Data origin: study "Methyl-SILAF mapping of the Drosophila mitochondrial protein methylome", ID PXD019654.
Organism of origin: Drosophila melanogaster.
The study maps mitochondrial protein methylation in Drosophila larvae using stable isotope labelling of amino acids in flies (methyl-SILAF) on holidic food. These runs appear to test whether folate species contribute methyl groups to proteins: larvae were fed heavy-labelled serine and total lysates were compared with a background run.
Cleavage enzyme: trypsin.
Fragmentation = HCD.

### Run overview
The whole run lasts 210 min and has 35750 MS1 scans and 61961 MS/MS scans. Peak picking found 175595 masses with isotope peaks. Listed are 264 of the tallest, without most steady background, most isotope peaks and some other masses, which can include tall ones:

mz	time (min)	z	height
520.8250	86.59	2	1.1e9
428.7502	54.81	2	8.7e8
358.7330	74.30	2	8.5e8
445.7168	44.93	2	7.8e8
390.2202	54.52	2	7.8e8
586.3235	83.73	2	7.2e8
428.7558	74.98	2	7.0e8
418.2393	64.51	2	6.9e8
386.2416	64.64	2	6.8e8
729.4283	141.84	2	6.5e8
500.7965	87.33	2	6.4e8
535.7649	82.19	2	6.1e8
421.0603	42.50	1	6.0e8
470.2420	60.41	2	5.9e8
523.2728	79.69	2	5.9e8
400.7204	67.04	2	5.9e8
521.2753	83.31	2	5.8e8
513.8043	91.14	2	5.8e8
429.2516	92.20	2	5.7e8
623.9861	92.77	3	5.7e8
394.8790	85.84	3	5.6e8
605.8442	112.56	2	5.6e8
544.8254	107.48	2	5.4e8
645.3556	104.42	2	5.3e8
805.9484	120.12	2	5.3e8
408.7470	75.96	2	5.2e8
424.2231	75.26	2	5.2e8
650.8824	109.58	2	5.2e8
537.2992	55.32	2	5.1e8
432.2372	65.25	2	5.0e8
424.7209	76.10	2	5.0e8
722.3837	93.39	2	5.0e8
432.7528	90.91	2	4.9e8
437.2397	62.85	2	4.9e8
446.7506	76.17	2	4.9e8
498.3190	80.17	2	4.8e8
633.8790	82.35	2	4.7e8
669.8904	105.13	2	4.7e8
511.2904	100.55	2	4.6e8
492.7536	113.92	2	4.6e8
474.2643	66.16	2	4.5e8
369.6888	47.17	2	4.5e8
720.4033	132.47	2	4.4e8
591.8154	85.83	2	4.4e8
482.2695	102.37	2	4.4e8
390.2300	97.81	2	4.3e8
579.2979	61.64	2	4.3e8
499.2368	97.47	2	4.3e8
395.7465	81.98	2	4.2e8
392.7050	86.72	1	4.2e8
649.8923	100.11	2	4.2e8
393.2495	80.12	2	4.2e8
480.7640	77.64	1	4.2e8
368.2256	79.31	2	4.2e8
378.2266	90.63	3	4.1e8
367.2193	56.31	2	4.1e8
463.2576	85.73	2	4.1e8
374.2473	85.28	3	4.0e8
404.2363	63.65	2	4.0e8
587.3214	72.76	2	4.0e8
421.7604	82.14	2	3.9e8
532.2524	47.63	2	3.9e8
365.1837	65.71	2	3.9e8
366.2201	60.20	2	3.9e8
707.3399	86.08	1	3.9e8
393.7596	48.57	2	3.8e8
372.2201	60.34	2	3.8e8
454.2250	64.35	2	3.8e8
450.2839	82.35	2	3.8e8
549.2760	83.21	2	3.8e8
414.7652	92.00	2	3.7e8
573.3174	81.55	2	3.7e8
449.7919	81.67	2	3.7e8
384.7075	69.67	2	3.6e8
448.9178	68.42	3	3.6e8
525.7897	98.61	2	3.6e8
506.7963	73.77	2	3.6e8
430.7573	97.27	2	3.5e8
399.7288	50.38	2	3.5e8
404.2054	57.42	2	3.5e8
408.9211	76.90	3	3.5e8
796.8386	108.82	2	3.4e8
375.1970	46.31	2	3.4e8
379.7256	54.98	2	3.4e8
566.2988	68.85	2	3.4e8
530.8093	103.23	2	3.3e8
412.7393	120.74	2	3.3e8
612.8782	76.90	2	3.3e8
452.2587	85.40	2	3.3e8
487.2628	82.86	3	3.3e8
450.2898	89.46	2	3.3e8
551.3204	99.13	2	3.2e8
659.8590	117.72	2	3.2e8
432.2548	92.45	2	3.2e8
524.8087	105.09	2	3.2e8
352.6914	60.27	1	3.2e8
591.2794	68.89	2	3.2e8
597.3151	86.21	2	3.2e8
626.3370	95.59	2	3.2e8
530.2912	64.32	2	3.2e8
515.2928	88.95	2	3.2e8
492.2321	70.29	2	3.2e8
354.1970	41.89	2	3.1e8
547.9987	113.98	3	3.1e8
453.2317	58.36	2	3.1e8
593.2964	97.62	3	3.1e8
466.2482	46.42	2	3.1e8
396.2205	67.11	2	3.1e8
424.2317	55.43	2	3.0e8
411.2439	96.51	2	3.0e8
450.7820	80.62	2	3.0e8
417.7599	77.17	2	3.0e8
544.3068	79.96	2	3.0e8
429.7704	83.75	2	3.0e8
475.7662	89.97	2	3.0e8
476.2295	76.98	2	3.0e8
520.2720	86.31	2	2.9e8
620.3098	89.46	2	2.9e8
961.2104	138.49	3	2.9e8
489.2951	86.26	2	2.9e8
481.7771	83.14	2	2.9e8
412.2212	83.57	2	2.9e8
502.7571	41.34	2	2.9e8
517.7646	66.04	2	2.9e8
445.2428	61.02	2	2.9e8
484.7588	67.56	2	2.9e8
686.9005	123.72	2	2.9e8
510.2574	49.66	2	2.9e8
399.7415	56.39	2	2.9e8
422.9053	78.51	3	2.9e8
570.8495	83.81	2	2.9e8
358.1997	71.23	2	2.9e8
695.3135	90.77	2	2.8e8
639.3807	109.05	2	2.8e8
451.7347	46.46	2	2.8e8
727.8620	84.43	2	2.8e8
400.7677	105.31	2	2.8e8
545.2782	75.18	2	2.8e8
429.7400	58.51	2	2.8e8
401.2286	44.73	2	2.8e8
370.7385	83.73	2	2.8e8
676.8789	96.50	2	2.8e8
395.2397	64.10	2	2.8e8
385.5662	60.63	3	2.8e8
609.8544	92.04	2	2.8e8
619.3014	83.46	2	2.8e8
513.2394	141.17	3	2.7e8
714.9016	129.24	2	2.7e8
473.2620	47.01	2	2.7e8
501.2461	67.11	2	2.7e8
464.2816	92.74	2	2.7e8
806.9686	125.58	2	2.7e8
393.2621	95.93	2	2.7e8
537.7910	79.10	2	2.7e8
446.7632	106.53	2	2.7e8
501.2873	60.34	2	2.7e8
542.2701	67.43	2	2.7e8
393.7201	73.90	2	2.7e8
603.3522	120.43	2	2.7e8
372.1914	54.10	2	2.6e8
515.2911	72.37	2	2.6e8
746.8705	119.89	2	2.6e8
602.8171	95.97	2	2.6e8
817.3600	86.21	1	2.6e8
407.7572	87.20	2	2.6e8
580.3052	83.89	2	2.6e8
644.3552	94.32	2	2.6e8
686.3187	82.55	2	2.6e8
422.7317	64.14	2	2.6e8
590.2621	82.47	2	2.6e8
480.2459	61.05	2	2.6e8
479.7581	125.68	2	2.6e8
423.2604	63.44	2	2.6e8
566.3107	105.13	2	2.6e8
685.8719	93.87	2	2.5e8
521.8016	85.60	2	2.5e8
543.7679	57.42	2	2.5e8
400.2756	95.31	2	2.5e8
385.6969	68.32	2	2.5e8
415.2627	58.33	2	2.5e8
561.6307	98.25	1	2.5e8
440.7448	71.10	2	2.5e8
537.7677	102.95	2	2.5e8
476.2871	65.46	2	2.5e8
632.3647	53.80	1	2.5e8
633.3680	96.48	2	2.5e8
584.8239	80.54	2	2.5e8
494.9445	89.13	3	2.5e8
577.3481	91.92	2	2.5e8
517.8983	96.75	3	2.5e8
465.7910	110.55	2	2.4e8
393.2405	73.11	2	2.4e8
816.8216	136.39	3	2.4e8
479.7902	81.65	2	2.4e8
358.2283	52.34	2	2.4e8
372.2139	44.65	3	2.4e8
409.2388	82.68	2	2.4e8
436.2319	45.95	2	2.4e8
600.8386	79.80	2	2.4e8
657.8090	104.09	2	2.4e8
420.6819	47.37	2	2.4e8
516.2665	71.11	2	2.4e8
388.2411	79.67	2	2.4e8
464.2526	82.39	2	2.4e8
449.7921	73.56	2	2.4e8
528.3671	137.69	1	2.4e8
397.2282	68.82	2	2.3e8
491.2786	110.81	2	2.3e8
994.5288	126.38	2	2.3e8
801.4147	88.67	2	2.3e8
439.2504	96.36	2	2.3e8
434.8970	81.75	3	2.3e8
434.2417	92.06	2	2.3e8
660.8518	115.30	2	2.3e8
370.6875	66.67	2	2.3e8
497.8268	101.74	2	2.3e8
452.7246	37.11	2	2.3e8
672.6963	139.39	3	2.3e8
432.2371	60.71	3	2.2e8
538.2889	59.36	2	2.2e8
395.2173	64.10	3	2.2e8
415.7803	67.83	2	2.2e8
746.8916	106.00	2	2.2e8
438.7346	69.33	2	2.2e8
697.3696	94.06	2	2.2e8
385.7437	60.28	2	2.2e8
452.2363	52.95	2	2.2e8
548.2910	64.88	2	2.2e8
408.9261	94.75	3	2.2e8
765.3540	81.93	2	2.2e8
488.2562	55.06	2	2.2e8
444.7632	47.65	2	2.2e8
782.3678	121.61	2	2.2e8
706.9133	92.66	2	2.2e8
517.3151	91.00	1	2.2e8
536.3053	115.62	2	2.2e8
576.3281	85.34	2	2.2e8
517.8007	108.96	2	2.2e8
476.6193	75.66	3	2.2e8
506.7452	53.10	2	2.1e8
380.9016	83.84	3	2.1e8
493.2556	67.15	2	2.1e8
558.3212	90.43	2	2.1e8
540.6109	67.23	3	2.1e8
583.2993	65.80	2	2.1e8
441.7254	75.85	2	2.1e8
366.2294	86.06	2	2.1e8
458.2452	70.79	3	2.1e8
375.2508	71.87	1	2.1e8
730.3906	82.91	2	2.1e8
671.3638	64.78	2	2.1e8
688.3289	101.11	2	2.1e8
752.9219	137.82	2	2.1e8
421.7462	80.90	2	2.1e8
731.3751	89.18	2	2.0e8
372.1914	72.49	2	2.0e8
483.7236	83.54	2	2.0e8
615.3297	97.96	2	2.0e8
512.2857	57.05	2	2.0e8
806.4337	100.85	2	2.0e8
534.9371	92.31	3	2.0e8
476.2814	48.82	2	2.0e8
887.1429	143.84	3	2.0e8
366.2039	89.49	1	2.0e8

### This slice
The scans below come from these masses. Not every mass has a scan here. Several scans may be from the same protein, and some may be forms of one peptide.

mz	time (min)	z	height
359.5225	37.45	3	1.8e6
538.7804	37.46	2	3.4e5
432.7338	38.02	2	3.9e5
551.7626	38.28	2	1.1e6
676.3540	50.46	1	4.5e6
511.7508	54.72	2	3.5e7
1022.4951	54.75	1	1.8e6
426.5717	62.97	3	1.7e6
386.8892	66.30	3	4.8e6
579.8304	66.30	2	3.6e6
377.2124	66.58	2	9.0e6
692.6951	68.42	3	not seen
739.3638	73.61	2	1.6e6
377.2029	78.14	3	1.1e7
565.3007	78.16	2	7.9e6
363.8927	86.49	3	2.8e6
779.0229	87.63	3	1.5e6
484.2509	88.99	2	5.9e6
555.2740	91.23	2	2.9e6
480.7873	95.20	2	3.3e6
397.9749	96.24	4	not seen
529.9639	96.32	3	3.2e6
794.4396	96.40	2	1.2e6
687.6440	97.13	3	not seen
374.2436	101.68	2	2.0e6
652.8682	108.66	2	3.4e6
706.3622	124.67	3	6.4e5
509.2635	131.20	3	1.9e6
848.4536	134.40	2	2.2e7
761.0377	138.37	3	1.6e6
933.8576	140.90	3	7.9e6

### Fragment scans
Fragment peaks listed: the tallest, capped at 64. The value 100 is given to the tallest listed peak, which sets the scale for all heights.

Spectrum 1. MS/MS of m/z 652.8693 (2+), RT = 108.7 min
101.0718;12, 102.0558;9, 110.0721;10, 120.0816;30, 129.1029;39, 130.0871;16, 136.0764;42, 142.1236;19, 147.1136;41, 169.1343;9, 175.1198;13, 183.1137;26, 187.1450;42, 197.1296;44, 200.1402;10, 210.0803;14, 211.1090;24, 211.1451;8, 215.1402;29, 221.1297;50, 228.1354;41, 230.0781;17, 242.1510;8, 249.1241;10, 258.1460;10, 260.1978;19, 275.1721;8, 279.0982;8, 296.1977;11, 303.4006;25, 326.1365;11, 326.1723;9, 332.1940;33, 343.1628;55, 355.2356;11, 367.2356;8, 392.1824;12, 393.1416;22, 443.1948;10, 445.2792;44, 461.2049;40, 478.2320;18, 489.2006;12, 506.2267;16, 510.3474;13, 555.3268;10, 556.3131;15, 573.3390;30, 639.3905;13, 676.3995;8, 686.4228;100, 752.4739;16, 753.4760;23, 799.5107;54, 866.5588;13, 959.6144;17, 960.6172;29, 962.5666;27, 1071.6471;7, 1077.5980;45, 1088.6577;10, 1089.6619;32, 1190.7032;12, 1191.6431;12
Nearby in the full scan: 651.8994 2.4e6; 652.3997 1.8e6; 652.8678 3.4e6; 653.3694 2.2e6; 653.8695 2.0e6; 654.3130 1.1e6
Matched peaks: 147.1136 is y1 +K | 275.1721 is y2 +Q | 332.1940 is y3 +G | 445.2792 is y4 +L | 573.3390 is y5 +Q | 686.4228 is y6 +L | 799.5107 is y7 +I | 962.5666 is y8 +Y | 1077.5980 is y9 +D | 1191.6431 is y10 +N | 228.1354 is b2 +LN | 343.1628 is b3 +D | 506.2267 is b4 +Y | 129.1029 is y1-H2O | 130.0871 is y1-NH3 | 258.1460 is y2-NH3 | 556.3131 is y5-NH3 | 211.1090 is b2-NH3 | 326.1365 is b3-NH3 | 489.2006 is b4-NH3 | 200.1402 is a2 | 478.2320 is a4 | 230.0781 is internal ND | 242.1510 is internal LQ | 279.0982 is internal DY | 355.2356 is internal ILQ | 392.1824 is internal DYI | 393.1416 is internal NDY | 101.0718 is imm Q | 136.0764 is imm Y
Interpretation: LNDYILQLGQK (prob. 0.99)

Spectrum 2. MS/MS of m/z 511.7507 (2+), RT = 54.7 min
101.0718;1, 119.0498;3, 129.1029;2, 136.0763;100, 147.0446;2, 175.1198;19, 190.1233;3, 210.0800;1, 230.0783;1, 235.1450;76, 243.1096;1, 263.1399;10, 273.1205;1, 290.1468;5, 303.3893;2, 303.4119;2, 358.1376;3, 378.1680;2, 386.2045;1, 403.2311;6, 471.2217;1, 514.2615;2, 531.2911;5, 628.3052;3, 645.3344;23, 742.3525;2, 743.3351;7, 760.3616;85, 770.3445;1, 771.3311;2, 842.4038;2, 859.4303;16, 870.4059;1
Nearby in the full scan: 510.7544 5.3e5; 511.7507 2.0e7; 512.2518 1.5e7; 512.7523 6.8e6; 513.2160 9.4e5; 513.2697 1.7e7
Matched peaks: 175.1198 is y1 +R | 290.1468 is y2 +D | 403.2311 is y3 +L | 531.2911 is y4 +Q | 645.3344 is y5 +N | 760.3616 is y6 +D | 859.4303 is y7 +V | 263.1399 is b2 +YV | 378.1680 is b3 +D | 273.1205 is y2-NH3 | 386.2045 is y3-NH3 | 514.2615 is y4-NH3 | 628.3052 is y5-NH3 | 742.3525 is y6-H2O | 743.3351 is y6-NH3 | 842.4038 is y7-NH3 | 235.1450 is a2 | 230.0783 is internal DN | 243.1096 is internal NQ | 358.1376 is internal DNQ | 471.2217 is internal DNQL | 101.0718 is imm Q | 136.0763 is imm Y
Interpretation: YVDNQLDR (prob. 0.99)

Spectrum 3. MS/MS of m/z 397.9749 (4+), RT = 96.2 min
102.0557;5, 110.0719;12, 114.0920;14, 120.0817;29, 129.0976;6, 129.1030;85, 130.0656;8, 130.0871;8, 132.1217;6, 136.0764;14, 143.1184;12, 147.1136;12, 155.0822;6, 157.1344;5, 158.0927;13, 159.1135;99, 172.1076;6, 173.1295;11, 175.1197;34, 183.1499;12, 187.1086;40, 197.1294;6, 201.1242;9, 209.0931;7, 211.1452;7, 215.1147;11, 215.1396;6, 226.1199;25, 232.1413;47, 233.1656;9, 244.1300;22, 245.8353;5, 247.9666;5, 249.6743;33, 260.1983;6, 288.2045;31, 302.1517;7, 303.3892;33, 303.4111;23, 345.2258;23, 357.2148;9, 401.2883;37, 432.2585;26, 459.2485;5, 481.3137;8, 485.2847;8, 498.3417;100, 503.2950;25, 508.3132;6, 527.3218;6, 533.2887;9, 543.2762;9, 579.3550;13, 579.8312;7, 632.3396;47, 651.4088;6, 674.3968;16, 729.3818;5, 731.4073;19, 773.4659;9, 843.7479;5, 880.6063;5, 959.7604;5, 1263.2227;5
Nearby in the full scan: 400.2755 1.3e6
Matched peaks: 175.1197 is y1 +R | 232.1413 is y2 +G | 345.2258 is y3 +L | 432.2585 is y4 +S | 503.2950 is y5 +A | 632.3396 is y6 +E | 731.4073 is y7 +V | 579.8312 is y11 2+ | 187.1086 is b2 +SV | 729.3818 is b7 | 158.0927 is y1-NH3 | 215.1147 is y2-NH3 | 485.2847 is y5-H2O | 159.1135 is a2 | 357.2148 is internal DKL | 102.0557 is imm E
Interpretation: SVDKLADKVEASLGR picked at isotope +1 (prob. 0.99)

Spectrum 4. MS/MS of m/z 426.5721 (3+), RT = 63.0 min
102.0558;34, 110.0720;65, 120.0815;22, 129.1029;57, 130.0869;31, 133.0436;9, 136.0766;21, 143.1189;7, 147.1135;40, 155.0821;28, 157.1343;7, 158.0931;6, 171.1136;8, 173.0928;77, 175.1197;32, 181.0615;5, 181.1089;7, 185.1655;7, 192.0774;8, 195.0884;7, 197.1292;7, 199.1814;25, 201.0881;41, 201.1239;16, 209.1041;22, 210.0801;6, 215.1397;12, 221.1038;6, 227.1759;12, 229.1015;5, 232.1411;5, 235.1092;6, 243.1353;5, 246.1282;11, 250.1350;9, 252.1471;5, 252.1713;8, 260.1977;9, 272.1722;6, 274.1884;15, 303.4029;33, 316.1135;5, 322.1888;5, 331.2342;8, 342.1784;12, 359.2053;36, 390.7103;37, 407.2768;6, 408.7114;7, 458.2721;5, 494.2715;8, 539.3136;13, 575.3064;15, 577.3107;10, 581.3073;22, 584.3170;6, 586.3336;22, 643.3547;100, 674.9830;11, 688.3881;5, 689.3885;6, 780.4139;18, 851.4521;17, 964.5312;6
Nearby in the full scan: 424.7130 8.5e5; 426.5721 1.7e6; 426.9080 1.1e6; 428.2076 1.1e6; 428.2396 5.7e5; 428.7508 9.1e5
Matched peaks: 175.1197 is y1 +R | 359.2053 is y3 +PS | 458.2721 is y4 +V | 586.3336 is y6 +GA | 643.3547 is y7 +G | 780.4139 is y8 +H | 390.7103 is y8 2+ | 851.4521 is y9 +A | 964.5312 is y10 +L | 539.3136 is y11 2+ +I | 201.0881 is b2 +AE | 158.0931 is y1-NH3 | 342.1784 is y3-NH3 | 173.0928 is a2 | 143.1189 is internal AV-CO | 171.1136 is internal AV | 181.1089 is internal AH-CO | 195.0884 is internal HG | 197.1292 is internal VP | 199.1814 is internal IL-CO | 209.1041 is internal AH | 215.1397 is internal EI-CO | 227.1759 is internal IL | 243.1353 is internal EI | 322.1888 is internal LAH | 102.0558 is imm E | 110.0720 is imm H
Interpretation: AEILAHGGAVPSR (prob. 0.99)

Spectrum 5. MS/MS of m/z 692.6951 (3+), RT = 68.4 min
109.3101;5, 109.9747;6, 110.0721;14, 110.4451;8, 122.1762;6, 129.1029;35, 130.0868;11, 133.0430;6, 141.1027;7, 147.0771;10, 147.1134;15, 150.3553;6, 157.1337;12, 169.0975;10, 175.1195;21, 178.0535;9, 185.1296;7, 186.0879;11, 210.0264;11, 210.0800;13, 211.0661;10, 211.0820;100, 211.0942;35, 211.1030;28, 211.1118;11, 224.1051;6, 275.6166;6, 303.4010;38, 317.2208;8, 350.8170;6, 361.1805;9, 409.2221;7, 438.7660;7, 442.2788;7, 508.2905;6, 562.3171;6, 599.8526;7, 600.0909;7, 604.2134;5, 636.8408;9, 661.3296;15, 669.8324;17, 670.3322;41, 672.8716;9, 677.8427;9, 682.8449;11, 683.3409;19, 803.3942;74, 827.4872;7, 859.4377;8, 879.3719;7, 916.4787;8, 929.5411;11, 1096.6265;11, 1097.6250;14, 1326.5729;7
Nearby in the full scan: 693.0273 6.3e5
Matched peaks: 175.1195 is y1 +R | 803.3942 is y7 | 185.1296 is b2 +AL | 409.2221 is b4 +SH | 508.2905 is b5 +V | 636.8408 is b12 2+ | 157.1337 is a2 | 110.0721 is imm H
Interpretation: ALSHVVDHGDKLPTSEVDR picked at isotope +1 (prob. 0.90)

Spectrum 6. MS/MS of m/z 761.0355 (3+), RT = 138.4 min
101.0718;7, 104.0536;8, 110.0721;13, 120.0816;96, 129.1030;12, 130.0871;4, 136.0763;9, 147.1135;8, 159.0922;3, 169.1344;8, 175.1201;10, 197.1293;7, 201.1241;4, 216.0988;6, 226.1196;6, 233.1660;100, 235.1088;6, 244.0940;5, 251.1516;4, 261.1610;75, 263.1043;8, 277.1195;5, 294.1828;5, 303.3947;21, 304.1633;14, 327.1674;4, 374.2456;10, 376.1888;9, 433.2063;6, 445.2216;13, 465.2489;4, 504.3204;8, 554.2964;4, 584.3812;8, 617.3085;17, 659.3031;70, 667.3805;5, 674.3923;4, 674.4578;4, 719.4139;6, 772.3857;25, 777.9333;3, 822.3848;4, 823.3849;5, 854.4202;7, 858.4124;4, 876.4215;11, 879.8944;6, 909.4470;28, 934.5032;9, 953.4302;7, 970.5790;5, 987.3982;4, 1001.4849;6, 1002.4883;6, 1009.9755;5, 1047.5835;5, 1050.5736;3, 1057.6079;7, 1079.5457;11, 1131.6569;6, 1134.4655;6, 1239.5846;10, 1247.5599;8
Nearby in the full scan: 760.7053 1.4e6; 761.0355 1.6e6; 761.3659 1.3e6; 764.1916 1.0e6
Matched peaks: 175.1201 is y1 +R | 304.1633 is y2 +E | 433.2063 is y3 +E | 659.3031 is y5 +PE | 772.3857 is y6 +L | 909.4470 is y7 +H | 1079.5457 is y9 +GI | 1239.5846 is y10 +C[Carbamidomethyl] | 822.3848 is y13 2+ +FEQ | 879.8944 is y14 2+ +D | 953.4302 is y15 2+ +F | 1009.9755 is y16 2+ +L | 261.1610 is b2 +LF | 374.2456 is b3 +L | 233.1660 is a2 | 235.1088 is internal FD-CO | 251.1516 is internal IH | 263.1043 is internal FD | 277.1195 is internal FE | 376.1888 is internal LFD | 101.0718 is imm Q | 110.0721 is imm H | 120.0816 is imm F
Interpretation: LFLFDFEQC[Carbamidomethyl]GIHLPEEER picked at isotope +2 (prob. 0.99)

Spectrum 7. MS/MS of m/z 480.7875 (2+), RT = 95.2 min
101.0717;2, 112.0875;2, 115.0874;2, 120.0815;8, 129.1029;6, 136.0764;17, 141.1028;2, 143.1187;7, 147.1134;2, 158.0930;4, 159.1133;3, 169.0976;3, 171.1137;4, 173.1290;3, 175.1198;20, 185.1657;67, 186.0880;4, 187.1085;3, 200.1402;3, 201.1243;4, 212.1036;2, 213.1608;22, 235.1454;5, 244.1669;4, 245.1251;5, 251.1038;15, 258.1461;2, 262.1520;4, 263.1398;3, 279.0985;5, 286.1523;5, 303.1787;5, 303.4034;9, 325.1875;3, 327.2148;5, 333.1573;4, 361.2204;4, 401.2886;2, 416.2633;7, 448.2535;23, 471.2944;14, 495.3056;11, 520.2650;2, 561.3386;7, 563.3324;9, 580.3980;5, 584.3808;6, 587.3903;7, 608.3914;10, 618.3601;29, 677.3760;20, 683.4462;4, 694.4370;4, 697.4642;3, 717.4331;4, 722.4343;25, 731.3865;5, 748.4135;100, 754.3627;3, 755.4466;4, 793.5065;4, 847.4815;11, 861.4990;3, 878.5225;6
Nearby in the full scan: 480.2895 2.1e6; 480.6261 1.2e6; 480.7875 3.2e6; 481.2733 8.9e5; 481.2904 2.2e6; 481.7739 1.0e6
Matched peaks: 175.1198 is y1 +R | 303.1787 is y2 +Q | 416.2633 is y3 +L | 563.3324 is y4 +F | 677.3760 is y5 +N | 748.4135 is y6 +A | 847.4815 is y7 +V | 213.1608 is b2 +LV | 158.0930 is y1-NH3 | 286.1523 is y2-NH3 | 731.3865 is y6-NH3 | 185.1657 is a2 | 143.1187 is internal VA-CO | 171.1137 is internal VA | 186.0880 is internal AN | 333.1573 is internal ANF | 101.0717 is imm Q | 112.0875 is imm R-NH3 | 120.0815 is imm F
Interpretation: LVANFLQR (prob. 0.99)

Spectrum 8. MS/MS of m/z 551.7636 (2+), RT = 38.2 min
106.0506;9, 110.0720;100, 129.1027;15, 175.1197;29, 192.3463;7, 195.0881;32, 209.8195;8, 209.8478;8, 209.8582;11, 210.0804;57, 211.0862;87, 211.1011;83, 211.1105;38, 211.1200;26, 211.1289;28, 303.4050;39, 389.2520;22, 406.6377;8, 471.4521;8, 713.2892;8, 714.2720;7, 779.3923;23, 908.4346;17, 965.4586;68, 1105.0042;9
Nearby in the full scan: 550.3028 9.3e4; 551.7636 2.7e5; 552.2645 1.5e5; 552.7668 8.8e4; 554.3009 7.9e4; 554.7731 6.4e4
Matched peaks: 175.1197 is y1 +R | 389.2520 is y3 +TL | 779.3923 is y7 | 908.4346 is y8 +E | 965.4586 is y9 +G | 195.0881 is b2 +HG | 714.2720 is b7 | 110.0720 is imm H
Interpretation: HGESSTDTLR (prob. 0.99)

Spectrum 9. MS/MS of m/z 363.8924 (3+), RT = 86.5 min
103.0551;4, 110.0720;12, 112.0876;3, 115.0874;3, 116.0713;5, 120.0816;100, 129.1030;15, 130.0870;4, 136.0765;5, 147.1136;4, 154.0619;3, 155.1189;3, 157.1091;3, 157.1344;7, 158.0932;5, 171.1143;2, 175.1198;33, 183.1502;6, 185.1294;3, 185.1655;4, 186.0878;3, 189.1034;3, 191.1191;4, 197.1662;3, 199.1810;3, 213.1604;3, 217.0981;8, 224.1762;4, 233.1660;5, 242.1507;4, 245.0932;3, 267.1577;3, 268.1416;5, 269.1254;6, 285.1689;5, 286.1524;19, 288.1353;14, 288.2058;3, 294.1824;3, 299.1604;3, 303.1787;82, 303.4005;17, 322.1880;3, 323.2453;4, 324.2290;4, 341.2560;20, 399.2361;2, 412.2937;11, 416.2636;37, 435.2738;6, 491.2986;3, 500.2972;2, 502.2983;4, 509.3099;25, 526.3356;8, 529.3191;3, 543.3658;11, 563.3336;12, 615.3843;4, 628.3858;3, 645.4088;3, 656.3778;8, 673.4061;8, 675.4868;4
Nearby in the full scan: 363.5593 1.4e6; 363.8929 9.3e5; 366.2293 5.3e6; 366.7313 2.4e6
Matched peaks: 175.1198 is y1 +R | 303.1787 is y2 +Q | 416.2636 is y3 +L | 563.3336 is y4 +F | 341.2560 is b3 +KLV | 412.2937 is b4 +A | 526.3356 is b5 +N | 673.4061 is b6 +F | 157.1091 is y1-H2O | 158.0932 is y1-NH3 | 285.1689 is y2-H2O | 286.1524 is y2-NH3 | 399.2361 is y3-NH3 | 224.1762 is b2-H2O | 323.2453 is b3-H2O | 324.2290 is b3-NH3 | 509.3099 is b5-NH3 | 656.3778 is b6-NH3 | 645.4088 is a6 | 171.1143 is internal VA | 185.1655 is internal LV-CO | 186.0878 is internal AN | 213.1604 is internal LV | 242.1507 is internal LQ | 112.0876 is imm R-NH3 | 120.0816 is imm F
Interpretation: KLVANFLQR picked at isotope +1 (prob. 0.99)

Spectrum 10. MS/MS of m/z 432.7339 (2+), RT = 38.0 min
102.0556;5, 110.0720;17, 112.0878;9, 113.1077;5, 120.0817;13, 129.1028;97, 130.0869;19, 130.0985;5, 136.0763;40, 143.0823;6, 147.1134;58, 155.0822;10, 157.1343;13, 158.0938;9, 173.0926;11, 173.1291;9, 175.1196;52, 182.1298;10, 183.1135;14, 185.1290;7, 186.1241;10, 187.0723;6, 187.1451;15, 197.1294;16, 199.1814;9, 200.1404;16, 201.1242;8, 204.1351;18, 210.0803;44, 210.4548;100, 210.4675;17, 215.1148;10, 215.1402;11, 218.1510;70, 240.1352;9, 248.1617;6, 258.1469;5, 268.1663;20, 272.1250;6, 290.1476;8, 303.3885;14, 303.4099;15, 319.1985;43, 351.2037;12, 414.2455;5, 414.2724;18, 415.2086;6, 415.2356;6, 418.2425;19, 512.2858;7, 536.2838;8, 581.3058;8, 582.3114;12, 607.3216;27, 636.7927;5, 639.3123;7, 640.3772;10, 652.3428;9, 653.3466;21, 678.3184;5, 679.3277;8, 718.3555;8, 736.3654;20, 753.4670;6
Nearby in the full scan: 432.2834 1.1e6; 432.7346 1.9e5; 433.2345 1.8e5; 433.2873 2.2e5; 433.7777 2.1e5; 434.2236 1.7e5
Matched peaks: 147.1134 is y1 +K | 536.2838 is y4 +FQN | 607.3216 is y5 +A | 736.3654 is y6 +E | 258.1469 is b2 +KE | 718.3555 is b6 | 129.1028 is y1-H2O | 130.0869 is y1-NH3 | 240.1352 is b2-H2O | 102.0556 is imm E | 120.0817 is imm F
Interpretation: KEAFQNK (prob. 0.95)

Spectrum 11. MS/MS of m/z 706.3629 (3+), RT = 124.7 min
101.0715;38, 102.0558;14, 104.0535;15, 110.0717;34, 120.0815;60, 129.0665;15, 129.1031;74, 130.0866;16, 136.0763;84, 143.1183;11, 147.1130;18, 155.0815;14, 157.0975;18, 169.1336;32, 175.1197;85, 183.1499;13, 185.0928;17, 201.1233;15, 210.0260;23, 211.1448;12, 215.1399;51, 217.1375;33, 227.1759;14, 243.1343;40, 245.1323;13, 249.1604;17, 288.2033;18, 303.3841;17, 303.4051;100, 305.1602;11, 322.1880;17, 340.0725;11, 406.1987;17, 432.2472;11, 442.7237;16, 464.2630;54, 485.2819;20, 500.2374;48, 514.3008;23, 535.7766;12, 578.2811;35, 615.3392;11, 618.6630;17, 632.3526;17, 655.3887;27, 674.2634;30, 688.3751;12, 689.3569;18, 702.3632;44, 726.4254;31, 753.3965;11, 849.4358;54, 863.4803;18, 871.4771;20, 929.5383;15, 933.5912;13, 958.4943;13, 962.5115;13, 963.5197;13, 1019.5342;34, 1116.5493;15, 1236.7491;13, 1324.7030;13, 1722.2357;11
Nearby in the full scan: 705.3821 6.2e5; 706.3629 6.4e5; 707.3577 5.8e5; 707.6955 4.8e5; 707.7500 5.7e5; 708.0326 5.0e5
Matched peaks: 175.1197 is y1 +R | 288.2033 is y2 +L | 514.3008 is y4 +PE | 702.3632 is y6 +GM | 849.4358 is y7 +F | 962.5115 is y8 +L | 1019.5342 is y9 +G | 632.3526 is b5 | 442.7237 is b7 2+ +HD | 500.2374 is b8 2+ +D | 578.2811 is b10 2+ +VG | 102.0558 is imm E | 104.0535 is imm M | 110.0717 is imm H | 120.0815 is imm F | 963.5197 is y8 isotope
Interpretation: RINFTHDDVGLFGMPELR (prob. 0.99)

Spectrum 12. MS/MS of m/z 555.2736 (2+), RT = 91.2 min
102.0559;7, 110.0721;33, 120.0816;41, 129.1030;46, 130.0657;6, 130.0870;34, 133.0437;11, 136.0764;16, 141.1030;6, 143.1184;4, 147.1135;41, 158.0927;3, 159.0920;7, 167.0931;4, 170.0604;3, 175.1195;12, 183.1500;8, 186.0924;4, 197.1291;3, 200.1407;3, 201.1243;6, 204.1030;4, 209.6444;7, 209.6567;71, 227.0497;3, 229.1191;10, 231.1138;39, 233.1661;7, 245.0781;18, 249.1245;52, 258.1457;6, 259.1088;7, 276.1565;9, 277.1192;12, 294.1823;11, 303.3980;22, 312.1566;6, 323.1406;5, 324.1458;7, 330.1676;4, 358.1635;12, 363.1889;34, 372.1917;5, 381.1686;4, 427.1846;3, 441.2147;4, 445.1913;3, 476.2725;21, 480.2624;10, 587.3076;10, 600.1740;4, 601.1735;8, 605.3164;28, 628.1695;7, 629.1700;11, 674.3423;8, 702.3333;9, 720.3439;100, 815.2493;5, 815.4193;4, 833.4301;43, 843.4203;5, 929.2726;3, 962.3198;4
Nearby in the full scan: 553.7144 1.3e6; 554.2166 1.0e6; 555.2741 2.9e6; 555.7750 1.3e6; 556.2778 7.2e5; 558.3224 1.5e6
Matched peaks: 147.1135 is y1 +K | 276.1565 is y2 +E | 363.1889 is y3 +S | 476.2725 is y4 +L | 605.3164 is y5 +E | 720.3439 is y6 +D | 833.4301 is y7 +I | 277.1192 is b2 +EF | 129.1030 is y1-H2O | 130.0870 is y1-NH3 | 258.1457 is y2-H2O | 587.3076 is y5-H2O | 702.3333 is y6-H2O | 815.4193 is y7-H2O | 259.1088 is b2-H2O | 372.1917 is b3-H2O | 102.0559 is a1 | 249.1245 is a2 | 201.1243 is internal LS | 229.1191 is internal ID | 245.0781 is internal DE | 312.1566 is internal ELS-H2O | 330.1676 is internal ELS | 358.1635 is internal IDE | 445.1913 is internal DELS | 120.0816 is imm F
Interpretation: EFIDELSEK (prob. 0.99)

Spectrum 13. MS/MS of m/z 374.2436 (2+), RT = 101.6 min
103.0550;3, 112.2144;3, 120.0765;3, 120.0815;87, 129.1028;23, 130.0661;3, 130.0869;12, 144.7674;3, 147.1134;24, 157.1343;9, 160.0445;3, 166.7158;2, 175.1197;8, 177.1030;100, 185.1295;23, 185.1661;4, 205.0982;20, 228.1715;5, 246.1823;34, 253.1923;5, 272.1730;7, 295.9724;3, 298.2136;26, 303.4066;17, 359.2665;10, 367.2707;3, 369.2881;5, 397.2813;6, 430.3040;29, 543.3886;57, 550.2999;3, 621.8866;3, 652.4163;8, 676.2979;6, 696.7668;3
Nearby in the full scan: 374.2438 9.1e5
Matched peaks: 147.1134 is y1 +K | 246.1823 is y2 +V | 359.2665 is y3 +I | 430.3040 is y4 +A | 543.3886 is y5 +L | 205.0982 is b2 +GF | 129.1028 is y1-H2O | 130.0869 is y1-NH3 | 228.1715 is y2-H2O | 177.1030 is a2 | 157.1343 is internal LA-CO | 185.1295 is internal LA | 298.2136 is internal LAI | 397.2813 is internal LAIV | 120.0815 is imm F
Interpretation: GFLAIVK (prob. 0.99)

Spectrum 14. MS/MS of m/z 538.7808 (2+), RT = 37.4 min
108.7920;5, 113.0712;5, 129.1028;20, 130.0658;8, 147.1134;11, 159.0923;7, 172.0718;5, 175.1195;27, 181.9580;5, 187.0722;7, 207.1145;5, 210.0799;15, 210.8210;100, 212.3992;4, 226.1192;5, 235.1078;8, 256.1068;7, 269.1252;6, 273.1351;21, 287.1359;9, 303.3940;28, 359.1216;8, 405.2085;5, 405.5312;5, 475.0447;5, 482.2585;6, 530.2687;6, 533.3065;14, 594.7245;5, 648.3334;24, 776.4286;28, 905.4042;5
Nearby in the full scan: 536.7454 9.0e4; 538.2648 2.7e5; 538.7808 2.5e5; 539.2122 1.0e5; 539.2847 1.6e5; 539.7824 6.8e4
Matched peaks: 175.1195 is y1 +R | 405.2085 is y3 +TE | 533.3065 is y4 +K | 648.3334 is y5 +D | 776.4286 is y6 +K | 287.1359 is y2-NH3 | 273.1351 is a2 | 530.2687 is parent-NH3 2+ | 159.0923 is imm W
Interpretation: NWKDKTER (prob. 0.99)

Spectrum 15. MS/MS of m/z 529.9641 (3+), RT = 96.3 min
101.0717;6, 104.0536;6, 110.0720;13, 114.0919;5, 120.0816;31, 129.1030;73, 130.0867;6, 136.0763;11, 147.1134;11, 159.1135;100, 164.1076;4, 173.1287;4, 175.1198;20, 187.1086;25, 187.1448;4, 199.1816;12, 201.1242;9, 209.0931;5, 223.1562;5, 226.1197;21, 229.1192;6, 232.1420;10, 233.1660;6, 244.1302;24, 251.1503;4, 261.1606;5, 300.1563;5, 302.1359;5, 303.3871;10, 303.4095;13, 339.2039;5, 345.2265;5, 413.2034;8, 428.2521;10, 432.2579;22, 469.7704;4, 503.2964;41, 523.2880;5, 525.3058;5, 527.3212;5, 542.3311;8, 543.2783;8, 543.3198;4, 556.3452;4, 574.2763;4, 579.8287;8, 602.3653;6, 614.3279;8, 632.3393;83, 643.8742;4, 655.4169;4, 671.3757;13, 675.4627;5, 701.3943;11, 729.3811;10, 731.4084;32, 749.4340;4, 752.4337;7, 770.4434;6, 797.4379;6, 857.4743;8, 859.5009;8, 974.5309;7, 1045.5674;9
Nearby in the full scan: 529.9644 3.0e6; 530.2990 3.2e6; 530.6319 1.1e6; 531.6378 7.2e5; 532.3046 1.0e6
Matched peaks: 175.1198 is y1 +R | 232.1420 is y2 +G | 345.2265 is y3 +L | 432.2579 is y4 +S | 503.2964 is y5 +A | 632.3393 is y6 +E | 731.4084 is y7 +V | 859.5009 is y8 +K | 974.5309 is y9 +D | 1045.5674 is y10 +A | 523.2880 is y10 2+ | 579.8287 is y11 2+ +L | 643.8742 is y12 2+ +K | 701.3943 is y13 2+ +D | 187.1086 is b2 +SV | 302.1359 is b3 +D | 543.3198 is b5 +KL | 729.3811 is b7 +AD | 857.4743 is b8 +K | 614.3279 is y6-H2O | 413.2034 is b4-NH3 | 525.3058 is b5-H2O | 469.7704 is b9-H2O 2+ | 159.1135 is a2 | 173.1287 is internal SL-CO | 201.1242 is internal SL | 229.1192 is internal VE | 244.1302 is internal DK | 300.1563 is internal LAD | 428.2521 is internal DKLA
Interpretation: SVDKLADKVEASLGR (prob. 0.99)

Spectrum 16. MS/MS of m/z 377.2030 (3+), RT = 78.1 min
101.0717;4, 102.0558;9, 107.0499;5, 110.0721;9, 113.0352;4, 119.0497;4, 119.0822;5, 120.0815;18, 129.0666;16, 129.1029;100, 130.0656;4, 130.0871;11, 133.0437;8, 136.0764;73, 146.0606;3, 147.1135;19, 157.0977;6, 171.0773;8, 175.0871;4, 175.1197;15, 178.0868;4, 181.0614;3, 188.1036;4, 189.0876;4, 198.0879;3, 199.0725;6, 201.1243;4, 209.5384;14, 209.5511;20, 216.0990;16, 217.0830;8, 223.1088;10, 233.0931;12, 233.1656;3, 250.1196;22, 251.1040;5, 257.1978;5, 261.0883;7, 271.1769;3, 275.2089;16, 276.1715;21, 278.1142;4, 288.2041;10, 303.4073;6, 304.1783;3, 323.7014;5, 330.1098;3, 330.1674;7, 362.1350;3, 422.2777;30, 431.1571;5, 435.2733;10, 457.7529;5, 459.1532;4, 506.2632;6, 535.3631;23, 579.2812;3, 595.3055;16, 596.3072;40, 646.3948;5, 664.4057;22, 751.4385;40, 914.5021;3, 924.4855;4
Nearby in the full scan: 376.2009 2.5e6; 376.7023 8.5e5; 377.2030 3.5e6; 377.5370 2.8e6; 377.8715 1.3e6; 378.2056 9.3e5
Matched peaks: 147.1135 is y1 +K | 275.2089 is y2 +K | 422.2777 is y3 +F | 535.3631 is y4 +I | 664.4057 is y5 +E | 751.4385 is y6 +S | 914.5021 is y7 +Y | 457.7529 is y7 2+ | 216.0990 is b2 +TN | 129.1029 is y1-H2O | 130.0871 is y1-NH3 | 257.1978 is y2-H2O | 646.3948 is y5-H2O | 323.7014 is y5-H2O 2+ | 506.2632 is y8-NH3 2+ | 198.0879 is b2-H2O | 199.0725 is b2-NH3 | 362.1350 is b3-NH3 | 188.1036 is a2 | 189.0876 is internal SE-CO | 217.0830 is internal SE | 223.1088 is internal YS-CO | 233.0931 is internal YS-H2O | 250.1196 is internal NY-CO | 251.1040 is internal YS | 276.1715 is internal FK | 278.1142 is internal NY | 330.1674 is internal SEI | 102.0558 is imm E | 120.0815 is imm F | 136.0764 is imm Y
Interpretation: TNYSEIFKK (prob. 0.99)

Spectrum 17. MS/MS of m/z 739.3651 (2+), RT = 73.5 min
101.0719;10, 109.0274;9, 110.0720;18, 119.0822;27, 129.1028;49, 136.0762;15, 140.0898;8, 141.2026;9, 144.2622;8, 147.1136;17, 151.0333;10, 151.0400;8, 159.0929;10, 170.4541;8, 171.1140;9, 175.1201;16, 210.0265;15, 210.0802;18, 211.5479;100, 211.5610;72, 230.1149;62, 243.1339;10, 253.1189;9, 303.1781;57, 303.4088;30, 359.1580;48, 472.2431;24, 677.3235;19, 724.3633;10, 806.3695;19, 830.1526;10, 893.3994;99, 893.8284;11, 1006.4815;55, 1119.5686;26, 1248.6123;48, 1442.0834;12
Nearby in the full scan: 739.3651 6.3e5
Matched peaks: 175.1201 is y1 +R | 303.1781 is y2 +Q | 677.3235 is y6 | 806.3695 is y7 +E | 893.3994 is y8 +S | 1006.4815 is y9 +I | 1119.5686 is y10 +L | 1248.6123 is y11 +E | 230.1149 is b2 +TQ | 359.1580 is b3 +E | 472.2431 is b4 +L | 243.1339 is internal EL | 101.0719 is imm Q
Interpretation: TQELISEATSDQR (prob. 0.99)

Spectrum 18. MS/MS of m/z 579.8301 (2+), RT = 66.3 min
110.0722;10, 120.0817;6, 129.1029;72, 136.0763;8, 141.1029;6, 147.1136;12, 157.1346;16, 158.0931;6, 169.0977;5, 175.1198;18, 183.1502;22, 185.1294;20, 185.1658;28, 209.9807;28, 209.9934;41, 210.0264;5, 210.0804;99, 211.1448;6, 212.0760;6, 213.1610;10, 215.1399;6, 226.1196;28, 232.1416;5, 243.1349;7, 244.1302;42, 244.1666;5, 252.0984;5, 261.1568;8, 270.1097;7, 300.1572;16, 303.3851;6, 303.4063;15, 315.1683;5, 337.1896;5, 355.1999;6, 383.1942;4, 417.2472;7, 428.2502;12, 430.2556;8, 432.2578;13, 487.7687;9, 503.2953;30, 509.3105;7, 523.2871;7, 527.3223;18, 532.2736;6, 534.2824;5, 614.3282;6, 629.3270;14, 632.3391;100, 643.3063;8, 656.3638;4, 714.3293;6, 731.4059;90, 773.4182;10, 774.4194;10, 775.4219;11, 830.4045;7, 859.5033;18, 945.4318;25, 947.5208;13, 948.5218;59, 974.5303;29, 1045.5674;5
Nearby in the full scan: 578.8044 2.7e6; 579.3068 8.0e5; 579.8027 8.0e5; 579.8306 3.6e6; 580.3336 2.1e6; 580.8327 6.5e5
Compared with scan 15, this peptide measures about 429.22 Da lighter. Recurring here: scan 15's y4, y5, y6, y7, y8, y9, y10 and y10 2+. Shifted by that mass: scan 15's b7 to 300.1572 (b3 here), b8 to 428.2502 (b4 here).
Matched peaks: 175.1198 is y1 +R | 232.1416 is y2 +G | 432.2578 is y4 +SL | 503.2953 is y5 +A | 632.3391 is y6 +E | 731.4059 is y7 +V | 859.5033 is y8 +K | 430.2556 is y8 2+ | 974.5303 is y9 +D | 487.7687 is y9 2+ | 1045.5674 is y10 +A | 523.2871 is y10 2+ | 185.1294 is b2 +LA | 300.1572 is b3 +D | 428.2502 is b4 +K | 527.3223 is b5 +V | 656.3638 is b6 +E | 158.0931 is y1-NH3 | 614.3282 is y6-H2O | 509.3105 is b5-H2O | 355.1999 is b7-H2O 2+ | 157.1346 is a2 | 315.1683 is internal ADK
Interpretation: LADKVEASLGR (prob. 0.99)

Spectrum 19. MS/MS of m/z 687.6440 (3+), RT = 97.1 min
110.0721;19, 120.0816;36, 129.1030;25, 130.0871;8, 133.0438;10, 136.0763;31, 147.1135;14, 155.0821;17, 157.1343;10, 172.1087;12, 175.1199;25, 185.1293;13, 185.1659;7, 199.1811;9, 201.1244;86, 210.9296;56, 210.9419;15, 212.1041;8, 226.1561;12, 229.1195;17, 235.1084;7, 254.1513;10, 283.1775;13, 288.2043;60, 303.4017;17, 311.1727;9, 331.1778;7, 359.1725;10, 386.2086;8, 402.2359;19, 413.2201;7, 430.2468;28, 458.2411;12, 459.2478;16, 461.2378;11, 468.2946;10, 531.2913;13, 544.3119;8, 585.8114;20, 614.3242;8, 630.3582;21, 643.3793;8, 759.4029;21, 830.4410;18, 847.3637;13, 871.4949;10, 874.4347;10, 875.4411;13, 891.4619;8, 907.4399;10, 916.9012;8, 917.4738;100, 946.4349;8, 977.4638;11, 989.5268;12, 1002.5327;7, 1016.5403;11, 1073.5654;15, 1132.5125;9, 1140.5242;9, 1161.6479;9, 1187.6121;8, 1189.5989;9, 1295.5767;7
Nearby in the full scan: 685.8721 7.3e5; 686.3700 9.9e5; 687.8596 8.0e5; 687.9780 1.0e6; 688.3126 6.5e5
Matched peaks: 147.1135 is y1 +K | 461.2378 is y4 +GQE | 847.3637 is y7 +C[Carbamidomethyl]PE | 946.4349 is y8 +V | 1132.5125 is y9 +W | 1295.5767 is y10 +Y | 916.9012 is y15 2+ | 229.1195 is b2 +DI | 129.1030 is y1-H2O | 130.0871 is y1-NH3 | 386.2086 is y3-H2O | 201.1244 is a2 | 110.0721 is imm H | 133.0438 is imm C(cam) | 136.0763 is imm Y
Interpretation: DISDPTHYWVC[Carbamidomethyl]PEGQEK (prob. 0.90)
Probably co-isolated: FGPGVSAEVGADLR, 2+, precursor 687.86. Ions: 175.1199 is y1 | 288.2043 is y2 | 359.1725 is b4 | 458.2411 is b5 | 531.2913 is y5 | 630.3582 is y6 | 759.4029 is y7 | 830.4410 is y8 | 917.4738 is y9 | 1016.5403 is y10 | 1073.5654 is y11

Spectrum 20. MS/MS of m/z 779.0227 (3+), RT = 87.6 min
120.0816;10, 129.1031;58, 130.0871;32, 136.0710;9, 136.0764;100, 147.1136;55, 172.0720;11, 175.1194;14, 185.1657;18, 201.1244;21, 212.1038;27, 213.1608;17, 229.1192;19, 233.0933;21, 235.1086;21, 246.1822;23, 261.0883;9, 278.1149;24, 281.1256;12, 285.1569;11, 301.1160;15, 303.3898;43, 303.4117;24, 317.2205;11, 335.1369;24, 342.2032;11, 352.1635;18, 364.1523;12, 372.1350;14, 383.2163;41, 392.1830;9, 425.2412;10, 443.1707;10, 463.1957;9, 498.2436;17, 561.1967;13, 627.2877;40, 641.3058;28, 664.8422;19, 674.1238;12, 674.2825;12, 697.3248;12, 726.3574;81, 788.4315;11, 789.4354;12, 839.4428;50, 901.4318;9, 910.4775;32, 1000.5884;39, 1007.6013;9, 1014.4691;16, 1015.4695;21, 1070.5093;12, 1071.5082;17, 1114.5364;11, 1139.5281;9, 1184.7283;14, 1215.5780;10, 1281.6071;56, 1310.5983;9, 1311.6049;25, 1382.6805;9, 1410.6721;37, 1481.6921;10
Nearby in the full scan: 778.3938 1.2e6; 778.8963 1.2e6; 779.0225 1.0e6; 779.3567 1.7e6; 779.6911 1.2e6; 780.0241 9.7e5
Matched peaks: 175.1194 is y1 +R | 383.2163 is y3 +HA | 498.2436 is y4 +D | 627.2877 is y5 +E | 726.3574 is y6 +V | 839.4428 is y7 +I | 910.4775 is y8 +A | 1070.5093 is y9 +C[Carbamidomethyl] | 1281.6071 is y11 +PN | 641.3058 is y11 2+ | 1481.6921 is y13 +AE | 278.1149 is b2 +YN | 335.1369 is b3 +G | 463.1957 is b4 +Q | 261.0883 is b2-NH3 | 561.1967 is b5-NH3 | 674.2825 is b6-NH3 | 172.0720 is internal NG | 185.1657 is internal IV-CO | 201.1244 is internal DI-CO | 212.1038 is internal PN | 213.1608 is internal IV | 229.1192 is internal DI | 235.1086 is internal YA | 301.1160 is internal GQD | 342.2032 is internal IVE | 364.1523 is internal YAE | 372.1350 is internal PNC[Carbamidomethyl] | 392.1830 is internal DIY | 443.1707 is internal PNC[Carbamidomethyl]A | 136.0764 is imm Y
Interpretation: YNGQDIYAEPNC[Carbamidomethyl]AIVEDHAR (prob. 0.99)

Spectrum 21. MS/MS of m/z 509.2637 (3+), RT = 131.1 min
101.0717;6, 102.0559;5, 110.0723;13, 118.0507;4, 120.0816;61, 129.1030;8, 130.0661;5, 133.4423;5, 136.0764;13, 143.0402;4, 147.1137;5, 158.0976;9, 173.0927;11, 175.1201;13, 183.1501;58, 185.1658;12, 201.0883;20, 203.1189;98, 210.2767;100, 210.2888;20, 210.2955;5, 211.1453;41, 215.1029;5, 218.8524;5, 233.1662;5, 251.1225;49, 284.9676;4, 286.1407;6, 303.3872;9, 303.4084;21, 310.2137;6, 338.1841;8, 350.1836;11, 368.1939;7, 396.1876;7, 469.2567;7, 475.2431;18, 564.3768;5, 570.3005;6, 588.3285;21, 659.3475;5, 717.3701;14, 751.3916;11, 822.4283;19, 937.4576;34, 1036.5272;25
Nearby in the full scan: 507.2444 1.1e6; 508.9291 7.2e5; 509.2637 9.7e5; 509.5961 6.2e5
Matched peaks: 175.1201 is y1 +R | 338.1841 is y2 +Y | 475.2431 is y3 +H | 751.3916 is y5 +YL | 822.4283 is y6 +A | 1036.5272 is y8 +VD | 588.3285 is b5 | 937.4576 is b8 +DAY | 251.1225 is a2 | 286.1407 is internal VDA | 310.2137 is internal PLV | 659.3475 is internal PLVDAY | 110.0723 is imm H | 120.0816 is imm F | 136.0764 is imm Y
Interpretation: FMPLVDAYLHYR picked at isotope +1 (prob. 0.99)

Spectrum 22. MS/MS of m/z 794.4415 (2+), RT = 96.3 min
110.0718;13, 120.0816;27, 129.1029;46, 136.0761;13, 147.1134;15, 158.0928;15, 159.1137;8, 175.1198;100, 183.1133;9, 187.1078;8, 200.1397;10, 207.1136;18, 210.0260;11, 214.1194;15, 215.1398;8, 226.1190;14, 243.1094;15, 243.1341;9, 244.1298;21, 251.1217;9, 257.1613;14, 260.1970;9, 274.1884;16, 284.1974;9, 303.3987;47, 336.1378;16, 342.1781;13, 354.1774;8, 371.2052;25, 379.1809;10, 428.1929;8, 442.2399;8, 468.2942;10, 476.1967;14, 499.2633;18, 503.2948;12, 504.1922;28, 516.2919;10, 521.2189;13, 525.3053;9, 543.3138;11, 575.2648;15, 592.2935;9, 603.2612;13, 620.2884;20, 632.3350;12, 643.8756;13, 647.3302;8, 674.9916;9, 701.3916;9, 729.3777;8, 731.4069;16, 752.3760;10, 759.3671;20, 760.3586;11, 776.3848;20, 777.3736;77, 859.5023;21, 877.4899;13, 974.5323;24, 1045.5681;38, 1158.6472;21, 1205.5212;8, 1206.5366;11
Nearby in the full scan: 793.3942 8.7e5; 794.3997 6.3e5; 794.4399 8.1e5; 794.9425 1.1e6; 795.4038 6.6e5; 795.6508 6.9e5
Same neutral mass as scan 15, in a different charge state and at about the same time. Shared peaks include that scan's y5, y6, y7, y8, y9, y10, y12 2+ and y13 2+.
Matched peaks: 175.1198 is y1 +R | 503.2948 is y5 | 632.3350 is y6 +E | 731.4069 is y7 +V | 859.5023 is y8 +K | 974.5323 is y9 +D | 1045.5681 is y10 +A | 1158.6472 is y11 +L | 643.8756 is y12 2+ +K | 701.3916 is y13 2+ +D | 187.1078 is b2 +SV | 543.3138 is b5 +DKL | 729.3777 is b7 +AD | 158.0928 is y1-NH3 | 525.3053 is b5-H2O | 159.1137 is a2
Interpretation: SVDKLADKVEASLGR (prob. 0.99)

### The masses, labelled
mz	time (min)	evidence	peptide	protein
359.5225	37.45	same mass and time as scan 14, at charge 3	NWKDKTER	Fundc1
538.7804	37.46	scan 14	NWKDKTER	Fundc1
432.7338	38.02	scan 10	KEAFQNK	AnxB9
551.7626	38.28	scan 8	HGESSTDTLR	Mipep
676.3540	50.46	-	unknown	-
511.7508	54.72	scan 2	YVDNQLDR	Fundc1
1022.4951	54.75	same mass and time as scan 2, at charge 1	YVDNQLDR	Fundc1
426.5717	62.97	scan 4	AEILAHGGAVPSR	Mipep
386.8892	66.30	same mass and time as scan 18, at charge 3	LADKVEASLGR	Fundc1
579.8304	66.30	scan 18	LADKVEASLGR	Fundc1
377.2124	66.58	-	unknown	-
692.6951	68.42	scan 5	ALSHVVDHGDKLPTSEVDR picked at isotope +1	Mipep
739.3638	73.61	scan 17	TQELISEATSDQR	Mipep
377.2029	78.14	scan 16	TNYSEIFKK	Fundc1
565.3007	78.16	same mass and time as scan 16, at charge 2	TNYSEIFKK	Fundc1
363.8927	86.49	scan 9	KLVANFLQR picked at isotope +1	Mipep
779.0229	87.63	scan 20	YNGQDIYAEPNC[Carbamidomethyl]AIVEDHAR	Uncharacterized protein, isoform A (Q9VE43)
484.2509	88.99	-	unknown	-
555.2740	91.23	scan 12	EFIDELSEK	Mipep
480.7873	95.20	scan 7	LVANFLQR	Mipep
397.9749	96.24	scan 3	SVDKLADKVEASLGR picked at isotope +1	Fundc1
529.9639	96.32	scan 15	SVDKLADKVEASLGR	Fundc1
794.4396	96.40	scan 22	SVDKLADKVEASLGR	Fundc1
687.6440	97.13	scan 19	DISDPTHYWVC[Carbamidomethyl]PEGQEK	Uncharacterized protein, isoform A (Q9VE43)
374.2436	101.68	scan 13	GFLAIVK	AnxB9
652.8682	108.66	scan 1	LNDYILQLGQK	Mipep
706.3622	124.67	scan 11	RINFTHDDVGLFGMPELR	Mipep
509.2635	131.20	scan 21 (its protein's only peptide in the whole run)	FMPLVDAYLHYR picked at isotope +1	CG10214 (rests on one peptide)
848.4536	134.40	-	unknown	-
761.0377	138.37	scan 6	LFLFDFEQC[Carbamidomethyl]GIHLPEEER picked at isotope +2	Mipep
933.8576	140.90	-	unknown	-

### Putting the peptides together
- Scans 1, 4, 5, 6, 7, 8, 9, 11, 12 and 17: 10 peptides of SD07787p (Mipep, Q8T8Q1). These scans cover residues 37-54, 70-82, 143-161, 166-183, 189-199, 300-308, 575-584 and 648-669 of its 699 residues.
- Scans 2, 3, 14, 15, 16, 18 and 22: 5 peptides of RE45833p (Fundc1, Q9VL16). These scans cover residues 2-10, 75-89 and 92-107 of its 156 residues.
- Scans 10 and 13: 2 peptides of Annexin B9 (AnxB9, P22464). These scans cover residues 242-248 and 291-297 of its 324 residues.
- Scans 19 and 20: 2 peptides of Uncharacterized protein, isoform A (CG7710, Q9VE43). These scans cover residues 22-41 and 45-61 of its 94 residues.